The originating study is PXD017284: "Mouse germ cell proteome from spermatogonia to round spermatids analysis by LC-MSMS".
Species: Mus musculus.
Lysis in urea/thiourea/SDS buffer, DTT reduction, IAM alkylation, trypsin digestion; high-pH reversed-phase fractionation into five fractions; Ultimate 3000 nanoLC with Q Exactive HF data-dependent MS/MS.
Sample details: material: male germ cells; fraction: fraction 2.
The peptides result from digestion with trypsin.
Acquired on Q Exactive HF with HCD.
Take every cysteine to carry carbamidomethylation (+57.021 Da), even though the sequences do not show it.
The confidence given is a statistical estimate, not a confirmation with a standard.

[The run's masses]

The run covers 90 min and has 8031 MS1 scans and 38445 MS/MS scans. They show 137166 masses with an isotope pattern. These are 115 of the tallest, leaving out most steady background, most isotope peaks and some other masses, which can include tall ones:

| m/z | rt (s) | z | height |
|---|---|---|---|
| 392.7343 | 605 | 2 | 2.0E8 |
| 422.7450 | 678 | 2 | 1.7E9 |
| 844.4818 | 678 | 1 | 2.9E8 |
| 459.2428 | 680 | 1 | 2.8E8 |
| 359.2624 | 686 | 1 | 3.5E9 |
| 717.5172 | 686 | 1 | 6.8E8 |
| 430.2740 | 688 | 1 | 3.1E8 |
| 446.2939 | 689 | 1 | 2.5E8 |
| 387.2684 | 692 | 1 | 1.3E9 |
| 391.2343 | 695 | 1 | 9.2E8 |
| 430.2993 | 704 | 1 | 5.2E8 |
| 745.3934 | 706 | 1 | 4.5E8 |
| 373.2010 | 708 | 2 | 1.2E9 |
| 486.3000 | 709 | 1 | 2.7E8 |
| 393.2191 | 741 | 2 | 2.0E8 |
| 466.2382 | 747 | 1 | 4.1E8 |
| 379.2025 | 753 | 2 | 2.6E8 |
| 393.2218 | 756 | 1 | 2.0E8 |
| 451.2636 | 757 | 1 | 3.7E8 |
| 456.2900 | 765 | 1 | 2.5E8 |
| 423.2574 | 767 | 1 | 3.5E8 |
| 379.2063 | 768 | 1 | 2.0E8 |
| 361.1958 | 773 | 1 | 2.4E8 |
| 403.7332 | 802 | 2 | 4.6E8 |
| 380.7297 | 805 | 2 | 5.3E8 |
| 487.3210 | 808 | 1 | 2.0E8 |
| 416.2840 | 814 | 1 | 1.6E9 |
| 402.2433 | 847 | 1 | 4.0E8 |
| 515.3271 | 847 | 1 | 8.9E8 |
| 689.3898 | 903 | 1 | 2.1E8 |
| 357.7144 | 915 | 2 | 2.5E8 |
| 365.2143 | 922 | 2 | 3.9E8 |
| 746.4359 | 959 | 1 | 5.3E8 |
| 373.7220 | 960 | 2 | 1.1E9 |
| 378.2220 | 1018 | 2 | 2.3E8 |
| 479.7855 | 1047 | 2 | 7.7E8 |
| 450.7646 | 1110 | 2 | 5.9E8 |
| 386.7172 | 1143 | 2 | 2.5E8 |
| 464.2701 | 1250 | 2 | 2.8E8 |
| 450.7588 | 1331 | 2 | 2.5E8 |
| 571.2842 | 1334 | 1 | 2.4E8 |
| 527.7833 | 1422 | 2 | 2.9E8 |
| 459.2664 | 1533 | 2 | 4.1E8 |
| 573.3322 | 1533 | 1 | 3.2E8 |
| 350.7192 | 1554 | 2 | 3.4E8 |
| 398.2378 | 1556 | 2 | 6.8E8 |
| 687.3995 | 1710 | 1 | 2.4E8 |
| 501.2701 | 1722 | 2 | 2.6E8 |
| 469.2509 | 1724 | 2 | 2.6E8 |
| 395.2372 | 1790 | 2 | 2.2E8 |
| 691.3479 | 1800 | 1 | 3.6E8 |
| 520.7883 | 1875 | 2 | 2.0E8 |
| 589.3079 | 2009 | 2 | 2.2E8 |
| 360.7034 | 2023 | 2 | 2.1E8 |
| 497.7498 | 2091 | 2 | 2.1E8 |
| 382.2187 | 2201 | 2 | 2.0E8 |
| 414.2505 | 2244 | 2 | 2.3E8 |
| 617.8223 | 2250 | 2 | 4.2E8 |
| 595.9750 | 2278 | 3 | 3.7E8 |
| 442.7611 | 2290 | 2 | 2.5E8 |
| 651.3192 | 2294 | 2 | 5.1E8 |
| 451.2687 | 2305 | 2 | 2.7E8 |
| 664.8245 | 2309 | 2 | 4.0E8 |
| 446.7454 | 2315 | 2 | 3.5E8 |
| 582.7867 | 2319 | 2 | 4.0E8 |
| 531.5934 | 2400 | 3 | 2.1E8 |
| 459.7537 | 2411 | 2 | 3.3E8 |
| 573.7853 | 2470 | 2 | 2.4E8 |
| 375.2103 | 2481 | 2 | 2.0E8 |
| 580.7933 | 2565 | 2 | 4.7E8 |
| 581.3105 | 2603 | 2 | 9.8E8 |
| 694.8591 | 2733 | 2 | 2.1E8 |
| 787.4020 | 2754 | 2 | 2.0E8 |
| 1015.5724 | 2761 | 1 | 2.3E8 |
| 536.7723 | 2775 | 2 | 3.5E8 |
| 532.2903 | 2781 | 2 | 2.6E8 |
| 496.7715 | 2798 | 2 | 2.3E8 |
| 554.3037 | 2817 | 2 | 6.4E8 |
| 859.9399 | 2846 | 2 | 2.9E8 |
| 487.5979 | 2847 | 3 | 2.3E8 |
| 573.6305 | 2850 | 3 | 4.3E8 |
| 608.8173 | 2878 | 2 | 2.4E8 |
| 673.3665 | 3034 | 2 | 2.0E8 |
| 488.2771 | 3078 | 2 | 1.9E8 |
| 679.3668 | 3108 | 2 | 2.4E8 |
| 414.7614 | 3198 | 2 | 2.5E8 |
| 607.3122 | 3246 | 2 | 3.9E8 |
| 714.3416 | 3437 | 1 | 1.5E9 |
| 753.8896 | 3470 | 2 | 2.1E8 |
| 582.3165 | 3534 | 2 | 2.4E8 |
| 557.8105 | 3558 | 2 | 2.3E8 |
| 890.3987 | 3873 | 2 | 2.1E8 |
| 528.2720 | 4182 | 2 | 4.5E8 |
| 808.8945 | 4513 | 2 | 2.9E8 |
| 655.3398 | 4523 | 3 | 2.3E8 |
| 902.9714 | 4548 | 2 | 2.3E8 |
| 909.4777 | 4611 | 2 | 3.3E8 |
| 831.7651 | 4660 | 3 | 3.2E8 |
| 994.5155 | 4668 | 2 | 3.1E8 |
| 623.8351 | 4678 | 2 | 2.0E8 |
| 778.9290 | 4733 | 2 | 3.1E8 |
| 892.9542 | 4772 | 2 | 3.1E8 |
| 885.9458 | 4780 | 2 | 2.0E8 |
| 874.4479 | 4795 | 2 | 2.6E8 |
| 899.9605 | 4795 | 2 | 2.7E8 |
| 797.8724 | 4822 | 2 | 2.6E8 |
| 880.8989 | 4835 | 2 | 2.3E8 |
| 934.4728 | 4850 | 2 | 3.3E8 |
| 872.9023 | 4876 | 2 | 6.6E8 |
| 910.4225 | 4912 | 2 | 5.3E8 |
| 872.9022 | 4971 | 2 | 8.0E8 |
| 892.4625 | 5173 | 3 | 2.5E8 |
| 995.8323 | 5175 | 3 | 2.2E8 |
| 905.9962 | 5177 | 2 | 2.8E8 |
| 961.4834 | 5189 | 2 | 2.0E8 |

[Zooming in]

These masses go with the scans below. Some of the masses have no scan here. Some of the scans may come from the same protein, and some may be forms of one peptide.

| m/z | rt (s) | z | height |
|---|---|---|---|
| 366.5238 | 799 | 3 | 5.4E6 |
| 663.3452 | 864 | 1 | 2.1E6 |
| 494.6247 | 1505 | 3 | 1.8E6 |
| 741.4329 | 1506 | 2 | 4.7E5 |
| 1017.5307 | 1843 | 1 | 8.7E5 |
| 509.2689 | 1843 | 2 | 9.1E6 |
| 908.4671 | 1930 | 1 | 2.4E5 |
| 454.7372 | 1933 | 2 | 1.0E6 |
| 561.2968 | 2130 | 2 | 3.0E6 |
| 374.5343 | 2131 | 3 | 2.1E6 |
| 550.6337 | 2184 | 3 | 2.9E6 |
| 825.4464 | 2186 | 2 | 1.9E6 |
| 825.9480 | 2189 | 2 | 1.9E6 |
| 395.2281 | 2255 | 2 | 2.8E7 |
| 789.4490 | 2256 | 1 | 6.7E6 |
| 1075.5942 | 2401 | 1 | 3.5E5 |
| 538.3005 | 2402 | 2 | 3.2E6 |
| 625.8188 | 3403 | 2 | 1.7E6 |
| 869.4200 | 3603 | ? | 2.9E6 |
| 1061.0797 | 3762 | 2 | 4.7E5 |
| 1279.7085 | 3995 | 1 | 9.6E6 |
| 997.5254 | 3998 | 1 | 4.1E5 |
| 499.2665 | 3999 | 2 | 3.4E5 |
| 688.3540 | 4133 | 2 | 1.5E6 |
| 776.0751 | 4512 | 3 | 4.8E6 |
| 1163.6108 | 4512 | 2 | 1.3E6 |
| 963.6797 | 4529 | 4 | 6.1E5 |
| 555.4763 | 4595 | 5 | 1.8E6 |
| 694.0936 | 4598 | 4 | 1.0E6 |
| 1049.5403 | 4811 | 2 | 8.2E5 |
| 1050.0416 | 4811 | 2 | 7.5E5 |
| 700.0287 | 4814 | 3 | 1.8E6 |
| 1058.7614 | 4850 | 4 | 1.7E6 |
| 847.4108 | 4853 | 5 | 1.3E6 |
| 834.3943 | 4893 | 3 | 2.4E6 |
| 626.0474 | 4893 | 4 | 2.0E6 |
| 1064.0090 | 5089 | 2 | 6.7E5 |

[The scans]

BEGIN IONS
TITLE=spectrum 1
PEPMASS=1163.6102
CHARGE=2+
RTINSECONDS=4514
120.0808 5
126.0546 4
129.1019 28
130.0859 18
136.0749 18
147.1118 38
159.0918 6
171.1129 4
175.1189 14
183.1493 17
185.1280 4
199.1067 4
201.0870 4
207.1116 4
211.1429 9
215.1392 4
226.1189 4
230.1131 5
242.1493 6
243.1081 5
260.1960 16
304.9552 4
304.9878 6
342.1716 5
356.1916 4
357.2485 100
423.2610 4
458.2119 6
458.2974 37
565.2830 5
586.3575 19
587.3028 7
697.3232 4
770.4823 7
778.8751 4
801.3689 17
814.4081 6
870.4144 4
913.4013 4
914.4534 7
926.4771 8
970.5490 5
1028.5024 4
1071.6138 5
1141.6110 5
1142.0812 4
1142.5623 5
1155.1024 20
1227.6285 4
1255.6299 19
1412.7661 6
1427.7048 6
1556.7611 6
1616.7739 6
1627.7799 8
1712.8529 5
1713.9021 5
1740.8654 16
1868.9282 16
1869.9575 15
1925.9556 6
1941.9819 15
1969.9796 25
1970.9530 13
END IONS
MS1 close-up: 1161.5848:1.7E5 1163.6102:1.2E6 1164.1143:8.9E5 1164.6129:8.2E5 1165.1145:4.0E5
Leading candidate: ADRDITEINNLTAEAIQTPLK (prob. 99%)
From: Borealin (Cdca8, Q8BHX3)
Fragment assignments: {"y1-18": 129.1019, "y1-17": 130.0859, "y1": 147.1118, "internal TP-28": 171.1129, "internal PL-28": 183.1493, "internal AI": 185.1280, "internal TP": 199.1067, "internal AE": 201.0870, "internal PL": 211.1429, "internal IT": 215.1392, "internal QT": 230.1131, "internal IQ": 242.1493, "y2": 260.1960, "y3": 357.2485, "y4": 458.2974, "y5": 586.3575, "y7": 770.4823, "b14^2": 778.8751, "b7": 801.3689, "b15^2": 814.4081, "b8": 914.4534, "y9": 970.5490, "b9": 1028.5024, "y10": 1071.6138, "b10": 1142.5623, "prec-17^2": 1155.1024, "a11": 1227.6285, "b11": 1255.6299, "y13": 1412.7661, "b13": 1427.7048, "b14": 1556.7611, "b15": 1627.7799, "b16": 1740.8654, "b17": 1868.9282, "a18": 1941.9819, "b18": 1969.9796}

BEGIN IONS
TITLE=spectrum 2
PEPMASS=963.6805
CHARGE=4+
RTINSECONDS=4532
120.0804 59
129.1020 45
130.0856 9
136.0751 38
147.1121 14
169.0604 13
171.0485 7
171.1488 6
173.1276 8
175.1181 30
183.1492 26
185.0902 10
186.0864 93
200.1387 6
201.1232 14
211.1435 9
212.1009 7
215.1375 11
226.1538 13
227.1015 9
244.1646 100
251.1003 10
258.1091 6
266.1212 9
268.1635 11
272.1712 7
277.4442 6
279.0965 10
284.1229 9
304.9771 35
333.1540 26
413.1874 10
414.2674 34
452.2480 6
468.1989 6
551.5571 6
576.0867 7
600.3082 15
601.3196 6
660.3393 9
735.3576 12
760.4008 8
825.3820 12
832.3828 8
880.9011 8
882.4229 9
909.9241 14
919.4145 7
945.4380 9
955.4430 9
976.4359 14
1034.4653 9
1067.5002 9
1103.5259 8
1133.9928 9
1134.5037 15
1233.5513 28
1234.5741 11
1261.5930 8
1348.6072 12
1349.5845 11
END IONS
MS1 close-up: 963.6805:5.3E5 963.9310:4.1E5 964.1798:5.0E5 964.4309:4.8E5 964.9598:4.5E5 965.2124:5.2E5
Leading candidate: ANFPLGPSPEGPMASMSTMEPHHVN(deam)GSLGSGDMDGLPK picked at isotope +1 (prob. 90%)
From: Single stranded DNA binding protein 4 (Ssbp4, Q3U4B1)
Fragment assignments: {"Imm-F": 120.0804, "y1-18": 129.1020, "y1-17": 130.0856, "y1": 147.1121, "b2-17": 169.0604, "internal SL-28": 173.1276, "internal PL-28": 183.1492, "internal PS": 185.0902, "b2": 186.0864, "internal SL": 201.1232, "internal PL": 211.1435, "y2-18": 226.1538, "internal PE": 227.1015, "y2": 244.1646, "internal PLG": 268.1635, "internal PEG": 284.1229, "b3": 333.1540, "y4": 414.2674, "internal PLGPS": 452.2480, "b6": 600.3082, "y6": 660.3393, "y8": 832.3828, "y18^2": 909.9241, "y9": 919.4145, "y10": 976.4359, "b22^2": 1133.9928, "b22^2 13C": 1134.5037, "y14": 1348.6072}

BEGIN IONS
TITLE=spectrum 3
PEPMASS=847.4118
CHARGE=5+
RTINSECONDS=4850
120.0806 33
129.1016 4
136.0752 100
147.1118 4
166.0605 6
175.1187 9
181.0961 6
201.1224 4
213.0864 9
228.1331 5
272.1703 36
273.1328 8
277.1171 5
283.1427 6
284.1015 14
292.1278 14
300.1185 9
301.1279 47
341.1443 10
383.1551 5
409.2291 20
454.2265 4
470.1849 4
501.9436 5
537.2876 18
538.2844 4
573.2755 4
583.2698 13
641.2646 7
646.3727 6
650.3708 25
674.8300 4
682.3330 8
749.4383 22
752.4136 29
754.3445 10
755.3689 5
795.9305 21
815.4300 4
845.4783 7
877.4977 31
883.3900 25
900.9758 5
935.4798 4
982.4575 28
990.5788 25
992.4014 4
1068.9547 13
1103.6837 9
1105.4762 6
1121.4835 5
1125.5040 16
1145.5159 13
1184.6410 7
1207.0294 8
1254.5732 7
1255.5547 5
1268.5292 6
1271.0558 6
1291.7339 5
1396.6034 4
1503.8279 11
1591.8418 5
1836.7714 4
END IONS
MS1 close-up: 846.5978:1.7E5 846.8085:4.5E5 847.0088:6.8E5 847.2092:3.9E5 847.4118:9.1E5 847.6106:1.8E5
Leading candidate: YHPENLEVYFEDEDRAELYQVSPDSTLLQVLQHPR picked at isotope +3 (prob. 99%)
From: Tetratricopeptide repeat protein 4 (Ttc4, Q8R3H9)
Fragment assignments: {"Imm-F": 120.0806, "Imm-Y": 136.0752, "y1": 175.1187, "internal PD": 213.0864, "internal NL": 228.1331, "y2": 272.1703, "a2": 273.1328, "internal FE": 277.1171, "internal YQ": 292.1278, "internal SPD": 300.1185, "b2": 301.1279, "internal PEN": 341.1443, "y3": 409.2291, "internal PENL": 454.2265, "y13^3": 501.9436, "y4": 537.2876, "internal PENLE": 583.2698, "b5": 641.2646, "y11^2": 646.3727, "y5": 650.3708, "internal PENLEV": 682.3330, "y6": 749.4383, "y13^2": 752.4136, "b6": 754.3445, "y14^2": 795.9305, "y7": 877.4977, "b7": 883.3900, "y16-17^2": 900.9758, "b8": 982.4575, "y8": 990.5788, "b17^2": 1068.9547, "b18^2": 1125.5040, "b9": 1145.5159, "b19^2": 1207.0294, "b20^2": 1271.0558, "y11": 1291.7339, "y13": 1503.8279}

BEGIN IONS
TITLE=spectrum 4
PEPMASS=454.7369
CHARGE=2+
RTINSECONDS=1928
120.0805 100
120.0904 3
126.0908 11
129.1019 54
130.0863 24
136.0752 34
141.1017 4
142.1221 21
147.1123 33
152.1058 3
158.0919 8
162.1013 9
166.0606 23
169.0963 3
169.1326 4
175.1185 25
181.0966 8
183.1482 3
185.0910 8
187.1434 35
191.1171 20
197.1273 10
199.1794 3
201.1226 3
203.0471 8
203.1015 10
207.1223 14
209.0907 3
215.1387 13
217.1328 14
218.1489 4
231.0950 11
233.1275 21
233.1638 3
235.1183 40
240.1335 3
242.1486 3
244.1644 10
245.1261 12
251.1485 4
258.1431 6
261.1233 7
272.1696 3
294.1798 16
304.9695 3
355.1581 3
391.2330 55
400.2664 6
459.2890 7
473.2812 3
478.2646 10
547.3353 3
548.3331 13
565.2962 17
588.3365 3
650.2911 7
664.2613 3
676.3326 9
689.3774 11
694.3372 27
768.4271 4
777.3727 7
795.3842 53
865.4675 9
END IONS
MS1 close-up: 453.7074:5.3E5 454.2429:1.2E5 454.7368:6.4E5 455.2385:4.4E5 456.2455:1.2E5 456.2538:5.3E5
Leading candidate: ITESSPFK (prob. 99%)
From: Adenosine deaminase domain-containing protein 1 (Adad1, Q5SUE7)
Fragment assignments: {"Imm-F": 120.0805, "y1-18": 129.1019, "y1-17": 130.0863, "y1": 147.1123, "internal SP": 185.0910, "a2": 187.1434, "b2-18": 197.1273, "internal TE-28": 203.1015, "b2": 215.1387, "internal PF-28": 217.1328, "internal TE": 231.0950, "internal PF": 245.1261, "y2": 294.1798, "y3": 391.2330, "y4": 478.2646, "y5": 565.2962, "y6-18": 676.3326, "y6": 694.3372, "y7-18": 777.3727, "y7": 795.3842}

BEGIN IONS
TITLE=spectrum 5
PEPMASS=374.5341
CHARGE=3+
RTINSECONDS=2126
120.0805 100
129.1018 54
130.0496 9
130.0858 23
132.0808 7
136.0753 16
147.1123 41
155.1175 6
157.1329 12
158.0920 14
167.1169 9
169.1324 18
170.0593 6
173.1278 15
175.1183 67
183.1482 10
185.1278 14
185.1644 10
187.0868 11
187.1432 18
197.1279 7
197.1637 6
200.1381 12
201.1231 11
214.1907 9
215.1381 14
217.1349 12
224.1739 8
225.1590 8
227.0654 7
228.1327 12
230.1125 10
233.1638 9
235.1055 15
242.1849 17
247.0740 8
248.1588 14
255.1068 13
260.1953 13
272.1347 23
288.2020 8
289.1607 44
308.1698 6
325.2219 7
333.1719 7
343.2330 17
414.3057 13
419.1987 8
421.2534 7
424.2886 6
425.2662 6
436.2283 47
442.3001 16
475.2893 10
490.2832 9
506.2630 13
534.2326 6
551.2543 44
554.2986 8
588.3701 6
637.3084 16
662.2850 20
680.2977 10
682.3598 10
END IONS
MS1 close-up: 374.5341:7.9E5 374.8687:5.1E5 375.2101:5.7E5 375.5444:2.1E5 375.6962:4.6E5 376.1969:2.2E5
Leading candidate: KLTVEDFNR (prob. 99%)
From: TAF6-like RNA polymerase II p300/CBP-associated factor-associated factor 65 kDa subunit 6L (Taf6l, Q8R2K4)
Fragment assignments: {"Imm-F": 120.0805, "y1-17": 158.0920, "internal TV-28": 173.1278, "y1": 175.1183, "internal LT-28": 187.1432, "internal LT-18": 197.1279, "internal TV": 201.1231, "a2": 214.1907, "internal LT": 215.1381, "b2-18": 224.1739, "b2-17": 225.1590, "b2": 242.1849, "y2-17": 272.1347, "y2": 289.1607, "b3-18": 325.2219, "b3": 343.2330, "a4": 414.3057, "y3-17": 419.1987, "b4-18": 424.2886, "y3": 436.2283, "b4": 442.3001, "y4-17": 534.2326, "y4": 551.2543, "y5-18": 662.2850, "y5": 680.2977}

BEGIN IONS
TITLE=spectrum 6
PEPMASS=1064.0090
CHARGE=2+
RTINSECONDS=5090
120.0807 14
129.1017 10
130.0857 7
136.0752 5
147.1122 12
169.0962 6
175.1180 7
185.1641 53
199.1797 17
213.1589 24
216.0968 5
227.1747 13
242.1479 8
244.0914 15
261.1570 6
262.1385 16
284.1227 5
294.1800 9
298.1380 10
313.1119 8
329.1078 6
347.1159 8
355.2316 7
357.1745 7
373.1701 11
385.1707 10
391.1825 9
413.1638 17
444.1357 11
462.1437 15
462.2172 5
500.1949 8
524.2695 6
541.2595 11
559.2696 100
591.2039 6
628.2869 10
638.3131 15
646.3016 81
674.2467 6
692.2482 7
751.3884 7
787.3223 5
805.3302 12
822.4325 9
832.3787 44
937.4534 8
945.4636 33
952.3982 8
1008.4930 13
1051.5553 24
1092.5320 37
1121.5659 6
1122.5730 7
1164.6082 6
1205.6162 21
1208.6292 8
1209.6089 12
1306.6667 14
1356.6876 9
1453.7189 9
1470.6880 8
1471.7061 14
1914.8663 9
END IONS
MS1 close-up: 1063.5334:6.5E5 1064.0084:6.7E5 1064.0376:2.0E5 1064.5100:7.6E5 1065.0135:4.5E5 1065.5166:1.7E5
Leading candidate: LVSGSDDFTLFLWSPAEDK (prob. 99%)
From: Notchless protein homolog 1 (Nle1, Q8VEJ4)
Fragment assignments: {"Imm-F": 120.0807, "y1-18": 129.1017, "y1-17": 130.0857, "y1": 147.1122, "internal PA": 169.0962, "a2": 185.1641, "b2": 213.1589, "internal LF": 261.1570, "y2": 262.1385, "internal PAE": 298.1380, "internal SGSD": 347.1159, "y3-18": 373.1701, "internal SPAE": 385.1707, "y3": 391.1825, "internal PAED": 413.1638, "y4": 462.2172, "b6-18": 541.2595, "b6": 559.2696, "y6-18": 628.2869, "y6": 646.3016, "y7": 832.3787, "y8": 945.4636, "y9": 1092.5320, "y10": 1205.6162, "y11": 1306.6667, "y12": 1453.7189, "y17": 1914.8663}

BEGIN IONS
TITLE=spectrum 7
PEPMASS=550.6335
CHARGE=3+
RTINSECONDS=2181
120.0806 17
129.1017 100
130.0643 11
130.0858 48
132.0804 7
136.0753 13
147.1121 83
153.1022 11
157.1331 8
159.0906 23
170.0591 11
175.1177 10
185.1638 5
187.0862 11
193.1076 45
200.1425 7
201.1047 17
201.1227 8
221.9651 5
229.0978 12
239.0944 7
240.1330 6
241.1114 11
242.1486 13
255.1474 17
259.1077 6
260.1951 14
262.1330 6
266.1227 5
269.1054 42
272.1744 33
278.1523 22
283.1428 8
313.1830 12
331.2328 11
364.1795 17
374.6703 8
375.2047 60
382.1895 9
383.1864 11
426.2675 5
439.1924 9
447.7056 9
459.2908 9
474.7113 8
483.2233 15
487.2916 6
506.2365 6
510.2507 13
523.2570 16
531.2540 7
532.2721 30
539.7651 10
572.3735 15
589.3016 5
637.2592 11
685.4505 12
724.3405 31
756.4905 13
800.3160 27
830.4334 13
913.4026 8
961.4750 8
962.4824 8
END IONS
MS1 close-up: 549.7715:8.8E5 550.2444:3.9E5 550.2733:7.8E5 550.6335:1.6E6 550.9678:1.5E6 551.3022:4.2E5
Leading candidate: KEQHQNEALLQAIK (prob. 99%)
From: Tetratricopeptide repeat protein 4 (Ttc4, Q8R3H9)
Fragment assignments: {"y1-18": 129.1017, "y1-17": 130.0858, "y1": 147.1121, "b2-18": 240.1330, "y2": 260.1951, "b4^2": 262.1330, "internal LQA": 313.1830, "y3": 331.2328, "b6-17^2": 374.6703, "b6^2": 383.1864, "internal ALLQ": 426.2675, "b7-17^2": 439.1924, "b7^2": 447.7056, "y4": 459.2908, "b8-17^2": 474.7113, "b8^2": 483.2233, "b4-17": 506.2365, "b4": 523.2570, "b9-17^2": 531.2540, "b9^2": 539.7651, "y5": 572.3735, "y6": 685.4505, "y7": 756.4905}
Likely co-fragmented peptide: HMLQVDPMK, 2+, precursor 549.77. Ions: b2 269.1054, y2 278.1523, y3 375.2047, b3 382.1895, b4 510.2507, y5 589.3016, b6 724.3405, y8 961.4750

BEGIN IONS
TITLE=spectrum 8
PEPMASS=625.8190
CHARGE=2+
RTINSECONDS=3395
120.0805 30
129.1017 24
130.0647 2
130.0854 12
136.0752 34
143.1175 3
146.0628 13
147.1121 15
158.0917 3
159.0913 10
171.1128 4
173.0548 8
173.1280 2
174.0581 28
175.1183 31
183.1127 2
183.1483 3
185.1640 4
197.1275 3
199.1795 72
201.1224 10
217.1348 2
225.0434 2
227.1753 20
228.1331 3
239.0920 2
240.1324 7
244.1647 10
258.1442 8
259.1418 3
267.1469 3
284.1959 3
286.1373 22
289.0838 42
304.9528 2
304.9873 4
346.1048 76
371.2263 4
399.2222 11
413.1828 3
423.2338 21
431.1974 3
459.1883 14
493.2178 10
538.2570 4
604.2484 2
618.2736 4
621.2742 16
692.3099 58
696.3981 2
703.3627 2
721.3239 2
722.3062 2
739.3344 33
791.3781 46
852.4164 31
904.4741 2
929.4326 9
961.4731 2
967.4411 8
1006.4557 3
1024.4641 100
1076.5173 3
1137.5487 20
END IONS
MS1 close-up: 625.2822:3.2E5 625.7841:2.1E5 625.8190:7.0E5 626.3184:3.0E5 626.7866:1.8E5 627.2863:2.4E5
Leading candidate: ILGDINSDFTR (prob. 99%)
From: Vacuolar fusion protein CCZ1 homolog (Ccz1, Q8C1Y8)
Fragment assignments: {"Imm-F": 120.0805, "internal LG-28": 143.1175, "y1-17": 158.0917, "internal LG": 171.1128, "internal GD": 173.0548, "y1": 175.1183, "a2": 199.1795, "b2": 227.1753, "internal IN": 228.1331, "y2-17": 259.1418, "b3": 284.1959, "internal LGD": 286.1373, "a4": 371.2263, "b4": 399.2222, "y3": 423.2338, "y4": 538.2570, "y6-18": 721.3239, "y6-17": 722.3062, "y6": 739.3344, "y7": 852.4164, "y8": 967.4411, "y9-18": 1006.4557, "y9": 1024.4641, "b10": 1076.5173, "y10": 1137.5487}

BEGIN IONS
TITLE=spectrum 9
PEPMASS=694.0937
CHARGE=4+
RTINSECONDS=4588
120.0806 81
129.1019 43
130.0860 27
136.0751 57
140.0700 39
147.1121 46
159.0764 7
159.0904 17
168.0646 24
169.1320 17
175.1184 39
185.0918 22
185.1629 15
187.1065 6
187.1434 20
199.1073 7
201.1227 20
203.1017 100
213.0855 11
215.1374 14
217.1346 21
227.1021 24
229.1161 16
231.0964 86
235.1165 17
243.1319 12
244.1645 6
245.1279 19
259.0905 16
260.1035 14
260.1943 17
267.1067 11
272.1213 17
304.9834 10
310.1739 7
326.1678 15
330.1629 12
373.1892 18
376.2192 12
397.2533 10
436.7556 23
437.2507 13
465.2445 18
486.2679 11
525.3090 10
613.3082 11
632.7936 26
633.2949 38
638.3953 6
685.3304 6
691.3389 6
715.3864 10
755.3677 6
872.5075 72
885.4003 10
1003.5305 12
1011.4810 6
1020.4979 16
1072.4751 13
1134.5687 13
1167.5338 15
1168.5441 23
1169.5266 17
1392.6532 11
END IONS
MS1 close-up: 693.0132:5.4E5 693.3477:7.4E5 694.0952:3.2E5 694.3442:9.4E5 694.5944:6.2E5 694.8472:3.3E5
Leading candidate: TEVVEHPEVFTIEEMMPHIQHLK (prob. 99%)
From: Prolyl-tRNA synthetase associated domain-containing protein 1 (Prorsd1, Q9D820)
Fragment assignments: {"Imm-F": 120.0806, "y1-18": 129.1019, "y1-17": 130.0860, "y1": 147.1121, "internal TI-28": 187.1434, "internal PE-28": 199.1073, "internal EV-28": 201.1227, "a2": 203.1017, "b2-18": 213.0855, "internal TI": 215.1374, "internal PE": 227.1021, "internal EV": 229.1161, "b2": 231.0964, "internal HP": 235.1165, "internal IE": 243.1319, "internal EE": 259.0905, "y2": 260.1943, "internal EH": 267.1067, "internal PEV": 326.1678, "b3": 330.1629, "y3": 397.2533, "y7^2": 436.7556, "internal VVEH": 465.2445, "y4": 525.3090, "y5": 638.3953, "b12^2": 691.3389, "y7": 872.5075, "y8": 1003.5305, "b9": 1020.4979, "y9": 1134.5687, "y11": 1392.6532}

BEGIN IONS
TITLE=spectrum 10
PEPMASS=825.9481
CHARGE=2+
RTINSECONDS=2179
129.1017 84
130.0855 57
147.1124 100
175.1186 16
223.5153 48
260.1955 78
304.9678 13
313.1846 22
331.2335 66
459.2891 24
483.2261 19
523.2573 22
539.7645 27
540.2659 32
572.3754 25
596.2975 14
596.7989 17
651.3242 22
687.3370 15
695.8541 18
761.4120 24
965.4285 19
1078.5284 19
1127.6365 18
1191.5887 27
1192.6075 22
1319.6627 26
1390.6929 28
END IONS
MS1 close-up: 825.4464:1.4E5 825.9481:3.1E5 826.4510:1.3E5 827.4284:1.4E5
Leading candidate: KEQHQNEALLQAIK picked at isotope +1 (prob. 99%)
From: Tetratricopeptide repeat protein 4 (Ttc4, Q8R3H9)
Fragment assignments: {"y1-18": 129.1017, "y1-17": 130.0855, "y1": 147.1124, "y2": 260.1955, "internal LQA": 313.1846, "y3": 331.2335, "y4": 459.2891, "b8^2": 483.2261, "b4": 523.2573, "b9^2": 539.7645, "b9^2 13C": 540.2659, "y5": 572.3754, "b10^2": 596.2975, "b10^2 13C": 596.7989, "b5": 651.3242, "b12-17^2": 687.3370, "b12^2": 695.8541, "y13^2": 761.4120, "b8": 965.4285, "b9": 1078.5284, "y10": 1127.6365, "b10": 1191.5887, "b11": 1319.6627, "b12": 1390.6929}

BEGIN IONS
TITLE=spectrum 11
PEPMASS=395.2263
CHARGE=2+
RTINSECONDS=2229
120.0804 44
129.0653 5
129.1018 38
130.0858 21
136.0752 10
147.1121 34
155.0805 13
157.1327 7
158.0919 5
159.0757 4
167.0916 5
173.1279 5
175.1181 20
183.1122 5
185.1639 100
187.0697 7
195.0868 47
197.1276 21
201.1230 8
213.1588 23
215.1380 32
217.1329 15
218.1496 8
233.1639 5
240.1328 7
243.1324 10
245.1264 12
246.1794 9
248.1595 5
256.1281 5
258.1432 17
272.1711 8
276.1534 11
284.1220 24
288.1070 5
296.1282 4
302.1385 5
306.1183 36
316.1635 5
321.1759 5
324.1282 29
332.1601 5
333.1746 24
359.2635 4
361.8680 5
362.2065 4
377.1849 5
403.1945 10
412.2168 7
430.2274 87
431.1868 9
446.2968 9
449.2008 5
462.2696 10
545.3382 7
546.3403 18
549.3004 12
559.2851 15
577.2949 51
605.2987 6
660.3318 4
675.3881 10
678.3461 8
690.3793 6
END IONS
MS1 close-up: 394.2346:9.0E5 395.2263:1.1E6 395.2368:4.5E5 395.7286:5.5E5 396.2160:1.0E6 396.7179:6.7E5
Leading candidate: VIFPGEK (prob. 99%)
From: Cytoplasmic tRNA 2-thiolation protein 2 (Ctu2, Q3U308)
Fragment assignments: {"Imm-F": 120.0804, "y1-18": 129.1018, "y1-17": 130.0858, "y1": 147.1121, "internal PG": 155.0805, "internal GE-28": 159.0757, "a2": 185.1639, "internal GE": 187.0697, "b2": 213.1588, "internal FP-28": 217.1329, "internal FP": 245.1264, "y2-18": 258.1432, "y2": 276.1534, "internal PGE": 284.1220, "y3": 333.1746, "y4-18": 412.2168, "y4": 430.2274, "internal FPGE": 431.1868, "y5-18": 559.2851, "y5": 577.2949, "y6": 690.3793}

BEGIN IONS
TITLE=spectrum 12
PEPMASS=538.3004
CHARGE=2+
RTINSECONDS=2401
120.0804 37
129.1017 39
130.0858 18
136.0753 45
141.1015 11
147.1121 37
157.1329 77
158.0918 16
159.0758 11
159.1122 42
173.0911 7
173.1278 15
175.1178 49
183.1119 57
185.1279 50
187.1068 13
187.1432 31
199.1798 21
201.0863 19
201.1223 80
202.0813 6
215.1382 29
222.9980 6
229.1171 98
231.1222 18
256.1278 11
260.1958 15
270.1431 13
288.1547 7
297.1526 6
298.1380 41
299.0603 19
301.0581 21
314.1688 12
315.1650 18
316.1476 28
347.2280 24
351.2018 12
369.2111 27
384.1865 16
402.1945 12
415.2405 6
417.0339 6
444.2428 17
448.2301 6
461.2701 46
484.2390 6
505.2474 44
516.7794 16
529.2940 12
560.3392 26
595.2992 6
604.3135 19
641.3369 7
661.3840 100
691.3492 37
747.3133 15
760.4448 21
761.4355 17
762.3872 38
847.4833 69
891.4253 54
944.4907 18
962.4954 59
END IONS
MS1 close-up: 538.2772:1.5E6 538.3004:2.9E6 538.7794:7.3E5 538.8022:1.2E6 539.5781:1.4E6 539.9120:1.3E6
Leading candidate: LDSVTVNSLK (prob. 99%)
From: Inner centromere protein (Incenp, Q9WU62)
Fragment assignments: {"y1-18": 129.1017, "y1-17": 130.0858, "y1": 147.1121, "a2": 201.1223, "b2": 229.1171, "y2": 260.1958, "a3": 288.1547, "internal TVN-18": 297.1526, "b3-18": 298.1380, "internal TVN": 315.1650, "b3": 316.1476, "y3": 347.2280, "internal TVNS": 402.1945, "y8-18^2": 415.2405, "y4-17": 444.2428, "y4": 461.2701, "prec-18^2": 529.2940, "y5": 560.3392, "y6": 661.3840, "y8": 847.4833}
Likely co-fragmented peptide: LAEASVGWSR, 2+, precursor 538.28. Ions: y1 175.1178, b2 185.1279, b3 314.1688, y3 448.2301, y4 505.2474, y5 604.3135, y6 691.3492, y7 762.3872, y8 891.4253

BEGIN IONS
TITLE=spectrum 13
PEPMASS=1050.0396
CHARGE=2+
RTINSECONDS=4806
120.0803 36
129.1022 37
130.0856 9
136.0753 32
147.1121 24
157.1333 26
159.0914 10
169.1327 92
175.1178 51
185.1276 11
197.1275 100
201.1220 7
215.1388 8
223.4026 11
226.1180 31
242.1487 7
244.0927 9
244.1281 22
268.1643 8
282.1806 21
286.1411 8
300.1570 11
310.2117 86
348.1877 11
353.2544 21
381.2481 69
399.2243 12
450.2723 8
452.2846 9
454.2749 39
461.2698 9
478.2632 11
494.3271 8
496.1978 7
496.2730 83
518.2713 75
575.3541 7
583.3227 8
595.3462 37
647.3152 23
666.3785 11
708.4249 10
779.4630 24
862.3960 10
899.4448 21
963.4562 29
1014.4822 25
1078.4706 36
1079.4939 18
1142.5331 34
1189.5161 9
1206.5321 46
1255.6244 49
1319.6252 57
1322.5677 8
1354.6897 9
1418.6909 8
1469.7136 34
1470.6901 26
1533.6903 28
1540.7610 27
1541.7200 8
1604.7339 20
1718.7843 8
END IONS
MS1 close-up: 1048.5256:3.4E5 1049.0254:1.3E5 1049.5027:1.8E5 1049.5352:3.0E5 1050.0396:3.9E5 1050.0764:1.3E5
Leading candidate: AIPVLADVLQDTSQEPM(ox)VR picked at isotope +1 (prob. 95%)
From: Deoxyhypusine hydroxylase (Dohh, Q99LN9)
Fragment assignments: {"a2": 157.1333, "y1": 175.1178, "b2": 185.1276, "b3": 282.1806, "internal IPV": 310.2117, "a4": 353.2544, "b4": 381.2481, "internal VLAD": 399.2243, "y4-64": 454.2749, "b5": 494.3271, "internal PVLAD": 496.2730, "y4": 518.2713, "internal PVLADV": 595.3462, "y5": 647.3152, "b8": 779.4630, "y7": 862.3960, "y8": 963.4562, "y9-64": 1014.4822, "y9": 1078.4706, "y10-64": 1142.5331, "y10-17": 1189.5161, "y10": 1206.5321, "y11-64": 1255.6244, "y11": 1319.6252, "y12-64": 1354.6897, "y12": 1418.6909, "y13-64": 1469.7136, "y14-64": 1540.7610, "y14": 1604.7339}

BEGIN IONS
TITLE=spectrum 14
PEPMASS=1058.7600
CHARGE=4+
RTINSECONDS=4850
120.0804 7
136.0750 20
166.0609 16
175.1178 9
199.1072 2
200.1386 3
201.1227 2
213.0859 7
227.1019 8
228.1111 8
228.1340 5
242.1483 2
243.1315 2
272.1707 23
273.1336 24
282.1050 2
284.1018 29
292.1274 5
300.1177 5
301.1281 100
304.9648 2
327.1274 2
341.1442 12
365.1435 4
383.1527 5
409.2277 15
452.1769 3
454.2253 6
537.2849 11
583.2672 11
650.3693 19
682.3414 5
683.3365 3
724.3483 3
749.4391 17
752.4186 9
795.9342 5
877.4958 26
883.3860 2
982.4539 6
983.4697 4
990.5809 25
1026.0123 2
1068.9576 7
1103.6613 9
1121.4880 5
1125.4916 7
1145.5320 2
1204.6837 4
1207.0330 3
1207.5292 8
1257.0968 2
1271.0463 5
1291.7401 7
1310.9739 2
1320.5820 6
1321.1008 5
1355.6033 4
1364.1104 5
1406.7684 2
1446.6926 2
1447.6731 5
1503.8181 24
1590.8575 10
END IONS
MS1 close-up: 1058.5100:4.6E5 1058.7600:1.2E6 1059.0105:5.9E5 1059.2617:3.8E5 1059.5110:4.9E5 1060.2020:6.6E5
Leading candidate: YHPENLEVYFEDEDRAELYQVSPDSTLLQVLQHPR picked at isotope +2 (prob. 99%)
From: Tetratricopeptide repeat protein 4 (Ttc4, Q8R3H9)
Fragment assignments: {"Imm-F": 120.0804, "Imm-Y": 136.0750, "y1": 175.1178, "internal PE-28": 199.1072, "internal NL-28": 200.1386, "internal PD": 213.0859, "internal PE": 227.1019, "internal NL": 228.1340, "internal LQ": 242.1483, "internal LE": 243.1315, "y2": 272.1707, "a2": 273.1336, "internal SPD-18": 282.1050, "internal YQ": 292.1274, "internal SPD": 300.1177, "b2": 301.1281, "internal PEN": 341.1442, "y3": 409.2277, "internal PENL": 454.2253, "y4": 537.2849, "internal PENLE": 583.2672, "y5": 650.3693, "internal PENLEV": 682.3414, "y6": 749.4391, "y13^2": 752.4186, "y14^2": 795.9342, "y7": 877.4958, "b7": 883.3860, "b8": 982.4539, "y8": 990.5809, "b17^2": 1068.9576, "y9": 1103.6613, "b18^2": 1125.4916, "b9": 1145.5320, "b19^2": 1207.0330, "b19^2 13C": 1207.5292, "b20^2": 1271.0463, "y11": 1291.7401, "b21^2": 1320.5820, "b22-17^2": 1355.6033, "b22^2": 1364.1104, "y12": 1406.7684, "y13": 1503.8181, "y14": 1590.8575}

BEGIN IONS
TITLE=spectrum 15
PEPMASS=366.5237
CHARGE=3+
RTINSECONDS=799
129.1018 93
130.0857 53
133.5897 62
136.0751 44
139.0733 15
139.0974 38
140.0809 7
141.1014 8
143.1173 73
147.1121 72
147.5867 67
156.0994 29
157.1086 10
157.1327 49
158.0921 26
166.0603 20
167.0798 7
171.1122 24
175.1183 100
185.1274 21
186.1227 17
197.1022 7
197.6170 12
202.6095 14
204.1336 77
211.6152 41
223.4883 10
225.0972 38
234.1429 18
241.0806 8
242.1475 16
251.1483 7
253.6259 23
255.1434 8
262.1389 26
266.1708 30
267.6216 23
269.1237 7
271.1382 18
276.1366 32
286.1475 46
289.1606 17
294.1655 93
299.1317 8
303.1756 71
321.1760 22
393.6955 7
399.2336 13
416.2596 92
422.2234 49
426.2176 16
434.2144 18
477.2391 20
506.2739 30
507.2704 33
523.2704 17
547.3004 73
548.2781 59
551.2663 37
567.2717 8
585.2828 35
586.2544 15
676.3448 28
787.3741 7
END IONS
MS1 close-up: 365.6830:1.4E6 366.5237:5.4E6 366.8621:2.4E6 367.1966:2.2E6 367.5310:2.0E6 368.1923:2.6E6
Leading candidate: RHQEMLQR (prob. 99%)
From: Inner centromere protein (Incenp, Q9WU62)
Fragment assignments: {"b2-17^2": 139.0733, "b2^2": 147.5867, "y1-18": 157.1086, "y1-17": 158.0921, "y1": 175.1183, "b3-18^2": 202.6095, "b3^2": 211.6152, "internal LQ": 242.1475, "a2": 266.1708, "b4-17^2": 267.6216, "b4^2": 276.1366, "y2-17": 286.1475, "b2": 294.1655, "y2": 303.1756, "y6-18^2": 393.6955, "y3-17": 399.2336, "y3": 416.2596, "b3": 422.2234, "a4": 523.2704, "y4": 547.3004, "b4": 551.2663, "y5": 676.3448, "y6-17": 787.3741}

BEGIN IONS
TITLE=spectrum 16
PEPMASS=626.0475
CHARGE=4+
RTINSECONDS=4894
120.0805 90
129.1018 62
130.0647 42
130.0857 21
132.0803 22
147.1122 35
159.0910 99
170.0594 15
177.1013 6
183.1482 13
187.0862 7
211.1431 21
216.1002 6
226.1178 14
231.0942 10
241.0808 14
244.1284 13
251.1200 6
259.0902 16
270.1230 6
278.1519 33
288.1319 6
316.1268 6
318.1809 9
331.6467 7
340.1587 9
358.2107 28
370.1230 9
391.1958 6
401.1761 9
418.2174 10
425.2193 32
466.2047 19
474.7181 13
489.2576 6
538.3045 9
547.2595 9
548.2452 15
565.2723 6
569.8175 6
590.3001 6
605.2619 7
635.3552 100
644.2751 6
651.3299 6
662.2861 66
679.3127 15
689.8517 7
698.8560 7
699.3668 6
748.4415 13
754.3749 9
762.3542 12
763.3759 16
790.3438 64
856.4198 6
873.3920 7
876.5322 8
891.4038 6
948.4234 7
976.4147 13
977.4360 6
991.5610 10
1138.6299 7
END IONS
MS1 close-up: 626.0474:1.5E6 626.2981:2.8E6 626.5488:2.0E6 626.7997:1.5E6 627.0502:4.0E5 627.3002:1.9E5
Leading candidate: GGFREDQWEEEFDKIPLFMK (prob. 99%)
From: Tetratricopeptide repeat protein 4 (Ttc4, Q8R3H9)
Fragment assignments: {"Imm-F": 120.0805, "y1-18": 129.1018, "y1-17": 130.0857, "y1": 147.1122, "Imm-W": 159.0910, "internal IP-28": 183.1482, "internal IP": 211.1431, "internal EE-28": 231.0942, "internal EE-18": 241.0808, "internal DK": 244.1284, "internal EE": 259.0902, "y2": 278.1519, "internal WE-28": 288.1319, "internal WE": 316.1268, "y5^2": 318.1809, "b6^2": 331.6467, "internal PLF": 358.2107, "internal FDK": 391.1958, "internal RED": 401.1761, "b4": 418.2174, "y3": 425.2193, "y4": 538.3045, "b5": 547.2595, "internal FRED": 548.2452, "y9^2": 569.8175, "y5": 635.3552, "b6-18": 644.2751, "b6": 662.2861, "y11-18^2": 689.8517, "y11^2": 698.8560, "y6": 748.4415, "y12-18^2": 754.3749, "a7": 762.3542, "y12^2": 763.3759, "b7": 790.3438, "y13^2": 856.4198, "y7": 876.5322, "a8": 948.4234, "b8": 976.4147, "y8": 991.5610, "y9": 1138.6299}

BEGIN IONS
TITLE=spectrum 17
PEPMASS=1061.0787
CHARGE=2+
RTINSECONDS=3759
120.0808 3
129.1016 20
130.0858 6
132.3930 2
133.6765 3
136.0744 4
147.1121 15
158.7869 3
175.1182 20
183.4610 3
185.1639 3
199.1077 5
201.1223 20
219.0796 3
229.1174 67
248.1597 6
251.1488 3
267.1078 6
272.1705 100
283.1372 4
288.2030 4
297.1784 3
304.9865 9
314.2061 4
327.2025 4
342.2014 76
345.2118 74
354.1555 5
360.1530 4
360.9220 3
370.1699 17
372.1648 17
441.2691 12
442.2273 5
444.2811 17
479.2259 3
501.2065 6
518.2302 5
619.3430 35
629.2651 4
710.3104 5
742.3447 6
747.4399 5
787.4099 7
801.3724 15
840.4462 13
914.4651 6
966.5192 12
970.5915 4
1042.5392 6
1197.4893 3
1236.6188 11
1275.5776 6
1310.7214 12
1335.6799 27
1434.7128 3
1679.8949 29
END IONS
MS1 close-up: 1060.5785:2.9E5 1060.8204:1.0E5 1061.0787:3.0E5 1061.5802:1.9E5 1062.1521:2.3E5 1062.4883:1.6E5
Leading candidate: DLIVPTGNPQDGKDLIVPTK picked at isotope +1 (prob. 99%)
From: Tip-associated protein (Nxf2, Q4ZGD8)
Fragment assignments: {"y1-18": 129.1016, "y1-17": 130.0858, "y1": 147.1121, "internal PT": 199.1077, "a2": 201.1223, "b2": 229.1174, "y2": 248.1597, "a3": 314.2061, "y3-18": 327.2025, "b3": 342.2014, "y3": 345.2118, "internal PTGN": 370.1699, "b4": 441.2691, "y4": 444.2811, "y16^2": 840.4462, "y9": 970.5915, "y12": 1310.7214, "b13": 1335.6799, "y16": 1679.8949}

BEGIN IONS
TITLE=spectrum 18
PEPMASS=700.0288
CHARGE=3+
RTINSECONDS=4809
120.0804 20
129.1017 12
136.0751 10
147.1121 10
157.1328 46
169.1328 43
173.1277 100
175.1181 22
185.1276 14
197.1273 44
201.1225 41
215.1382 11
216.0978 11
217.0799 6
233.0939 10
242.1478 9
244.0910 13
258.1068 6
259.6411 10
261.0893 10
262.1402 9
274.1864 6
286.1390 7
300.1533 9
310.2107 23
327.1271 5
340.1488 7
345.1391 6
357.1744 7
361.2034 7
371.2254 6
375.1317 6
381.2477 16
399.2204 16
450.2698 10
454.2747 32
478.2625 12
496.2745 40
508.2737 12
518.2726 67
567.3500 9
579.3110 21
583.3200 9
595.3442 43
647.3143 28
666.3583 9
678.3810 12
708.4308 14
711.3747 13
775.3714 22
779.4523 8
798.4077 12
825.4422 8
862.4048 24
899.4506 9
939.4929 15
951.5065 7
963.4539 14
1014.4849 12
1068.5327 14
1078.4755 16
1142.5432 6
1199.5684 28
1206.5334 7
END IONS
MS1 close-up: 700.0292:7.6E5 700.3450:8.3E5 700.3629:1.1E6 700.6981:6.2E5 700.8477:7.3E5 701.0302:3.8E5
Leading candidate: AIPVLADVLQDTSQEPM(ox)VR (prob. 99%)
From: Deoxyhypusine hydroxylase (Dohh, Q99LN9)
Fragment assignments: {"a2": 157.1328, "y1": 175.1181, "b2": 185.1276, "y4^2": 259.6411, "y2": 274.1864, "internal ADV": 286.1390, "internal LAD": 300.1533, "internal IPV": 310.2107, "internal QDT-18": 327.1271, "internal QDT": 345.1391, "internal LQD": 357.1744, "b4": 381.2477, "internal VLAD": 399.2204, "y4-64": 454.2747, "internal PVLAD": 496.2745, "y4": 518.2726, "y5-64": 583.3200, "internal PVLADV": 595.3442, "y5": 647.3143, "y6-64": 711.3747, "y6": 775.3714, "y7-64": 798.4077, "y7": 862.4048, "y8-64": 899.4506, "y8": 963.4539, "y9-64": 1014.4849, "y9": 1078.4755, "y10-64": 1142.5432, "y10": 1206.5334}

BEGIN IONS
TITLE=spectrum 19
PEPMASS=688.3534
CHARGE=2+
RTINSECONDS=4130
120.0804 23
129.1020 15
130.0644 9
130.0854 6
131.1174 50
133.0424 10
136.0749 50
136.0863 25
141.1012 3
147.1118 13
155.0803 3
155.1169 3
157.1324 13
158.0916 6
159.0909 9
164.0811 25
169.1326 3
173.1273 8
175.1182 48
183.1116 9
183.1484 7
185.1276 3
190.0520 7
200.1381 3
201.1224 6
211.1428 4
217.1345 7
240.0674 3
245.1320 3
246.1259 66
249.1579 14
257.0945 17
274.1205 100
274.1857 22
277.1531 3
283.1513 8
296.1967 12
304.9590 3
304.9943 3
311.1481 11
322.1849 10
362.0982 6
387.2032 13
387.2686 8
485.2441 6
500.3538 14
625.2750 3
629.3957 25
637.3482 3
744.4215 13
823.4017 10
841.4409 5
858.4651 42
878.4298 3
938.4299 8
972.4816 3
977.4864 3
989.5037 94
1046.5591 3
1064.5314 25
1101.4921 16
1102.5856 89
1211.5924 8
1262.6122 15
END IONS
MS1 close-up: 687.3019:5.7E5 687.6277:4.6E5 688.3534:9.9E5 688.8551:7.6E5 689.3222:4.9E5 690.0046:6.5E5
Leading candidate: ICIMNDELIVR (prob. 99%)
From: Tip-associated protein (Nxf2, Q4ZGD8)
Fragment assignments: {"Imm-C(cam)": 133.0424, "y1-17": 158.0916, "y1": 175.1182, "internal IM-28": 217.1345, "internal IM": 245.1320, "a2": 246.1259, "b2": 274.1205, "y2": 274.1857, "b3": 387.2032, "y3": 387.2686, "y4": 500.3538, "y5": 629.3957, "y6": 744.4215, "y7-17": 841.4409, "y7": 858.4651, "y8-17": 972.4816, "y8": 989.5037, "y9": 1102.5856, "y10": 1262.6122}

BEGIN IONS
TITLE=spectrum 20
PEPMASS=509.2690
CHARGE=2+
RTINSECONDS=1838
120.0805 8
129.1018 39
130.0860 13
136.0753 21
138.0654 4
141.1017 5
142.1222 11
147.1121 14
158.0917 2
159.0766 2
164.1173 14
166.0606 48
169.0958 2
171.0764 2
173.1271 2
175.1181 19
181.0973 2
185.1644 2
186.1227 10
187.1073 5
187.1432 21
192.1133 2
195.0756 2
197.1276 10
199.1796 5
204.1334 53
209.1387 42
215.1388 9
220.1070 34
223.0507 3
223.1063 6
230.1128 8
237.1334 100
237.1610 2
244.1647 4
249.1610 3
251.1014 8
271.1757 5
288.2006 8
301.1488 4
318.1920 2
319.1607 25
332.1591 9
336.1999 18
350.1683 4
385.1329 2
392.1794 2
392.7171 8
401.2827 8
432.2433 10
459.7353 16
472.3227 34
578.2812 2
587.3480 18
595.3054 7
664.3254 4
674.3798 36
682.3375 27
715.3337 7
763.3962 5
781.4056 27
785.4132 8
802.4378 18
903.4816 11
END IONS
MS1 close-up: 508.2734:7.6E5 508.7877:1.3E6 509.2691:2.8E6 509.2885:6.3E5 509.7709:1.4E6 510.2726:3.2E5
Leading candidate: VHVSYLDGK (prob. 99%)
From: TAF6-like RNA polymerase II p300/CBP-associated factor-associated factor 65 kDa subunit 6L (Taf6l, Q8R2K4)
Fragment assignments: {"y1-18": 129.1018, "y1-17": 130.0860, "Imm-Y": 136.0753, "y1": 147.1121, "y2-18": 186.1227, "y2-17": 187.1073, "y2": 204.1334, "a2": 209.1387, "internal SY-28": 223.1063, "b2": 237.1334, "internal SY": 251.1014, "y3-18": 301.1488, "b3-18": 318.1920, "y3": 319.1607, "internal VSY-18": 332.1591, "b3": 336.1999, "internal VSY": 350.1683, "internal YLD": 392.1794, "y4": 432.2433, "y8^2": 459.7353, "y5-17": 578.2812, "y5": 595.3054, "y6-18": 664.3254, "y6": 682.3375, "y7-18": 763.3962, "y7": 781.4056}

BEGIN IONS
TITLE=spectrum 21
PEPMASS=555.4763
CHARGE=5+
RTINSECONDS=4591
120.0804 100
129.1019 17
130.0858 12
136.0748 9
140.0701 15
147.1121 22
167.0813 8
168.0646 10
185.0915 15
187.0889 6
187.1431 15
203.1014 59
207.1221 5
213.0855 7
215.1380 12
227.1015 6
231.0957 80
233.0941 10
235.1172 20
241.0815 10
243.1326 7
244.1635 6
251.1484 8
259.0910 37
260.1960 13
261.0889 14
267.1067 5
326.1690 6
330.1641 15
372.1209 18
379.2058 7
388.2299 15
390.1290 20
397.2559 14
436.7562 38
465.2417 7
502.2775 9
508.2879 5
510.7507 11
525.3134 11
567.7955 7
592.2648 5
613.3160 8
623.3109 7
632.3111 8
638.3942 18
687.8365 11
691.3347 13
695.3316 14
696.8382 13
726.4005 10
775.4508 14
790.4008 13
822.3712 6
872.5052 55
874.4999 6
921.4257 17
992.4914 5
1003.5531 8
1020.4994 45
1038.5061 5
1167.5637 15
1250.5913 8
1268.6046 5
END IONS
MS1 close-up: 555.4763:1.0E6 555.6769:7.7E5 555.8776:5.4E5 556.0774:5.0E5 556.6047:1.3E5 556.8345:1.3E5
Same neutral mass as scan 9, at another charge and at about the same time. Recurring here: scan 9's y1, y2, y3, y4, y5, y7, y7^2 and y8.
Leading candidate: TEVVEHPEVFTIEEMMPHIQHLK (prob. 99%)
From: Prolyl-tRNA synthetase associated domain-containing protein 1 (Prorsd1, Q9D820)
Fragment assignments: {"Imm-F": 120.0804, "y1-18": 129.1019, "y1-17": 130.0858, "y1": 147.1121, "internal TI-28": 187.1431, "a2": 203.1014, "internal HP-28": 207.1221, "b2-18": 213.0855, "internal TI": 215.1380, "internal PE": 227.1015, "b2": 231.0957, "internal EM-28": 233.0941, "internal HP": 235.1172, "internal EE-18": 241.0815, "internal IE": 243.1326, "internal HI": 251.1484, "internal EE": 259.0910, "y2": 260.1960, "internal EM": 261.0889, "internal EH": 267.1067, "internal PEV": 326.1690, "b3": 330.1641, "internal EEM-18": 372.1209, "internal HIQ": 379.2058, "y6^2": 388.2299, "internal EEM": 390.1290, "y3": 397.2559, "y7^2": 436.7562, "internal VVEH": 465.2417, "y8^2": 502.2775, "y4-17": 508.2879, "b9^2": 510.7507, "y4": 525.3134, "y9^2": 567.7955, "internal PHIQH": 613.3160, "y10-18^2": 623.3109, "y10^2": 632.3111, "y5": 638.3942, "y11-18^2": 687.8365, "b6": 695.3316, "y11^2": 696.8382, "internal PHIQHL": 726.4005, "y6": 775.4508, "y7": 872.5052, "b8": 921.4257, "y8": 1003.5531, "b9": 1020.4994, "b10": 1167.5637, "b11-18": 1250.5913, "b11": 1268.6046}

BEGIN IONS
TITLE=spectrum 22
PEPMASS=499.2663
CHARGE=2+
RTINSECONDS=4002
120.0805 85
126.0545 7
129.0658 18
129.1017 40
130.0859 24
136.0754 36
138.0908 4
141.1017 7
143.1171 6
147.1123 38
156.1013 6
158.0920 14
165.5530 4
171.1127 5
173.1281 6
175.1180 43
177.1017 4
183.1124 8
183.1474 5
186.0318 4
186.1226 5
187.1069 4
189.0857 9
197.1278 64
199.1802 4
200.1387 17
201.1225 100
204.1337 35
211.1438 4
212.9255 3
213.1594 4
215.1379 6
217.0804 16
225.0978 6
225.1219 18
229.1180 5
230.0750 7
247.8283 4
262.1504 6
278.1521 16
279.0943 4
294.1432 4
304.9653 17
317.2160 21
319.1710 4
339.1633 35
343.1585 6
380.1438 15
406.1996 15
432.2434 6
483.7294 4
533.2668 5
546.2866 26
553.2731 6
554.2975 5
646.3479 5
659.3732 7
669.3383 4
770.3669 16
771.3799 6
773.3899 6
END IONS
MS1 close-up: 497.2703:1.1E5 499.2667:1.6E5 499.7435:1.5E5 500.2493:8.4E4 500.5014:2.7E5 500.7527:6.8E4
Leading candidate: (pyro)-QINLNDLGK (prob. 99%)
From: Prolyl-tRNA synthetase associated domain-containing protein 1 (Prorsd1, Q9D820)
Fragment assignments: {"y1-18": 129.1017, "y1-17": 130.0859, "y1": 147.1123, "y2-18": 186.1226, "y2-17": 187.1069, "a2": 197.1278, "y2": 204.1337, "b2": 225.1219, "y3": 317.2160, "b3": 339.1633, "internal LND": 343.1585, "y4": 432.2434, "y5": 546.2866, "y6": 659.3732}

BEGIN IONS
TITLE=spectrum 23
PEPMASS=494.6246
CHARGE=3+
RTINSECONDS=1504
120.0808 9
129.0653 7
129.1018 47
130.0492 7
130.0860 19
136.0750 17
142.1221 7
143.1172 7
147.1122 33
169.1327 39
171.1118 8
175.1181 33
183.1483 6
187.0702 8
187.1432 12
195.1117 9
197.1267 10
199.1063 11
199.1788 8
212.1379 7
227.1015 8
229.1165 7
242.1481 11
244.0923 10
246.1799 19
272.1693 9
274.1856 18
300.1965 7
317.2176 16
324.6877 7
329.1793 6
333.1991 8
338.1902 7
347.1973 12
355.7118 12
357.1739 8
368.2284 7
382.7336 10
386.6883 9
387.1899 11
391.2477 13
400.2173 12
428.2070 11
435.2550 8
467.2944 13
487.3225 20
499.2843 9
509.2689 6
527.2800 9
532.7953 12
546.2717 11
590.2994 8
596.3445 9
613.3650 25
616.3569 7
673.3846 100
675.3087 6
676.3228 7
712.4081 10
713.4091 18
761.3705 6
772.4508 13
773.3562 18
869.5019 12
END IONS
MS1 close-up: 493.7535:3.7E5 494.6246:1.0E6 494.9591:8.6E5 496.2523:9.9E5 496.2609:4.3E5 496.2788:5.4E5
Leading candidate: KKVEQPVGEGLAVK (prob. 99%)
From: Lysine-rich nucleolar protein 1 (Knop1, Q9Z2Q2)
Fragment assignments: {"b2^2": 129.1018, "y1-17": 130.0860, "internal GL-28": 143.1172, "y1": 147.1122, "internal PV-28": 169.1327, "internal GL": 171.1118, "internal GE": 187.0702, "internal PV": 197.1267, "internal VE": 229.1165, "internal GLA": 242.1481, "internal GEG": 244.0923, "y2": 246.1799, "y3": 317.2176, "b6-17^2": 347.1973, "b6^2": 355.7118, "internal VEQ": 357.1739, "y9^2": 435.2550, "b4-18": 467.2944, "y5": 487.3225, "y10^2": 499.2843, "b5-17": 596.3445, "b5": 613.3650, "y6": 616.3569, "y7": 673.3846, "y8": 772.4508, "y9": 869.5019}

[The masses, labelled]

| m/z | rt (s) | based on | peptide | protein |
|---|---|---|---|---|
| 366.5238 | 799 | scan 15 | RHQEMLQR | Incenp |
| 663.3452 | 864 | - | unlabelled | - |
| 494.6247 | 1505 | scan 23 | KKVEQPVGEGLAVK | Knop1 |
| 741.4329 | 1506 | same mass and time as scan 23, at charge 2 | KKVEQPVGEGLAVK | Knop1 |
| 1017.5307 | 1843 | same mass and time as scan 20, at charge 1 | VHVSYLDGK | Taf6l |
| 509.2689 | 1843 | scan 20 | VHVSYLDGK | Taf6l |
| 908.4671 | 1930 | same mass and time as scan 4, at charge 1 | ITESSPFK | Adad1 |
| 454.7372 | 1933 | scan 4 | ITESSPFK | Adad1 |
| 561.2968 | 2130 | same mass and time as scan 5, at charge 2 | KLTVEDFNR | Taf6l |
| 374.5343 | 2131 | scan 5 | KLTVEDFNR | Taf6l |
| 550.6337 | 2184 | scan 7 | KEQHQNEALLQAIK | Ttc4 |
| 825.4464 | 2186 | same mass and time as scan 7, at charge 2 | KEQHQNEALLQAIK | Ttc4 |
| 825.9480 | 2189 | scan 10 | KEQHQNEALLQAIK picked at isotope +1 | Ttc4 |
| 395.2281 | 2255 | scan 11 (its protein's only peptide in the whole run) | VIFPGEK | Ctu2 (rests on one peptide) |
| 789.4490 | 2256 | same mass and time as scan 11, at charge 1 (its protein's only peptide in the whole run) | VIFPGEK | Ctu2 (rests on one peptide) |
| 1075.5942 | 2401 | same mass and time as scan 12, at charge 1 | LDSVTVNSLK | Incenp |
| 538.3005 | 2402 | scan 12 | LDSVTVNSLK | Incenp |
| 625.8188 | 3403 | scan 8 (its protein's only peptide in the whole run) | ILGDINSDFTR | Ccz1 (rests on one peptide) |
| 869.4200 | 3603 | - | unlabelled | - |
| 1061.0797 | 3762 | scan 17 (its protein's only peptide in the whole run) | DLIVPTGNPQDGKDLIVPTK picked at isotope +1 | Nxf2 (rests on one peptide) |
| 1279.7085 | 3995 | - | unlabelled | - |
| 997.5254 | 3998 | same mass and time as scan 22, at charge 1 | (pyro)-QINLNDLGK | Prorsd1 |
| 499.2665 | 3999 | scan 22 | (pyro)-QINLNDLGK | Prorsd1 |
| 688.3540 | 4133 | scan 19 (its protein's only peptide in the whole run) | ICIMNDELIVR | Nxf2 (rests on one peptide) |
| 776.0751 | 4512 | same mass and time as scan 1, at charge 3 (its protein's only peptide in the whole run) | ADRDITEINNLTAEAIQTPLK | Cdca8 (rests on one peptide) |
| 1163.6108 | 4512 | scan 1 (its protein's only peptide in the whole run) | ADRDITEINNLTAEAIQTPLK | Cdca8 (rests on one peptide) |
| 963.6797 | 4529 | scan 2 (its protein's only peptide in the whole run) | ANFPLGPSPEGPMASMSTMEPHHVN(deam)GSLGSGDMDGLPK picked at isotope +1 | Ssbp4 (rests on one peptide) |
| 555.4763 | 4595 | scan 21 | TEVVEHPEVFTIEEMMPHIQHLK | Prorsd1 |
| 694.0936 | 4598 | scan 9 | TEVVEHPEVFTIEEMMPHIQHLK | Prorsd1 |
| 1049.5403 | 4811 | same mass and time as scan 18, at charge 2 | AIPVLADVLQDTSQEPM(ox)VR | Dohh |
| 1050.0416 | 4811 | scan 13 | AIPVLADVLQDTSQEPM(ox)VR picked at isotope +1 | Dohh |
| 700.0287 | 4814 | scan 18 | AIPVLADVLQDTSQEPM(ox)VR | Dohh |
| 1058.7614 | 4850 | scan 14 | YHPENLEVYFEDEDRAELYQVSPDSTLLQVLQHPR picked at isotope +2 | Ttc4 |
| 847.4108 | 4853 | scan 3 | YHPENLEVYFEDEDRAELYQVSPDSTLLQVLQHPR picked at isotope +3 | Ttc4 |
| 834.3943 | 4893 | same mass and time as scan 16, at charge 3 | GGFREDQWEEEFDKIPLFMK | Ttc4 |
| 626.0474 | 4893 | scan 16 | GGFREDQWEEEFDKIPLFMK | Ttc4 |
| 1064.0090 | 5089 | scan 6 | LVSGSDDFTLFLWSPAEDK | Nle1 |

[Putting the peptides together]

- Scans 3, 7, 10, 14 and 16: 3 peptides of Tetratricopeptide repeat protein 4 (Ttc4, Q8R3H9). These scans cover residues 28-47, 214-227 and 321-355 of its 386 residues.
- Scans 5 and 20: 2 peptides of TAF6-like RNA polymerase II p300/CBP-associated factor-associated factor 65 kDa subunit 6L (Taf6l, Q8R2K4). These scans cover residues 62-70 and 129-137 of its 616 residues.
- Scans 9, 21 and 22: 2 peptides of Prolyl-tRNA synthetase associated domain-containing protein 1 (Prorsd1, Q9D820). These scans cover residues 21-43 and 70-78 of its 169 residues.
- Scans 12 and 15: 2 peptides of Inner centromere protein (Incenp, Q9WU62). These scans cover residues 204-213 and 633-640 of its 880 residues.
- Scans 17 and 19: 2 peptides of Tip-associated protein (Nxf2, Q4ZGD8). These scans cover residues 413-432 and 601-611 of its 691 residues.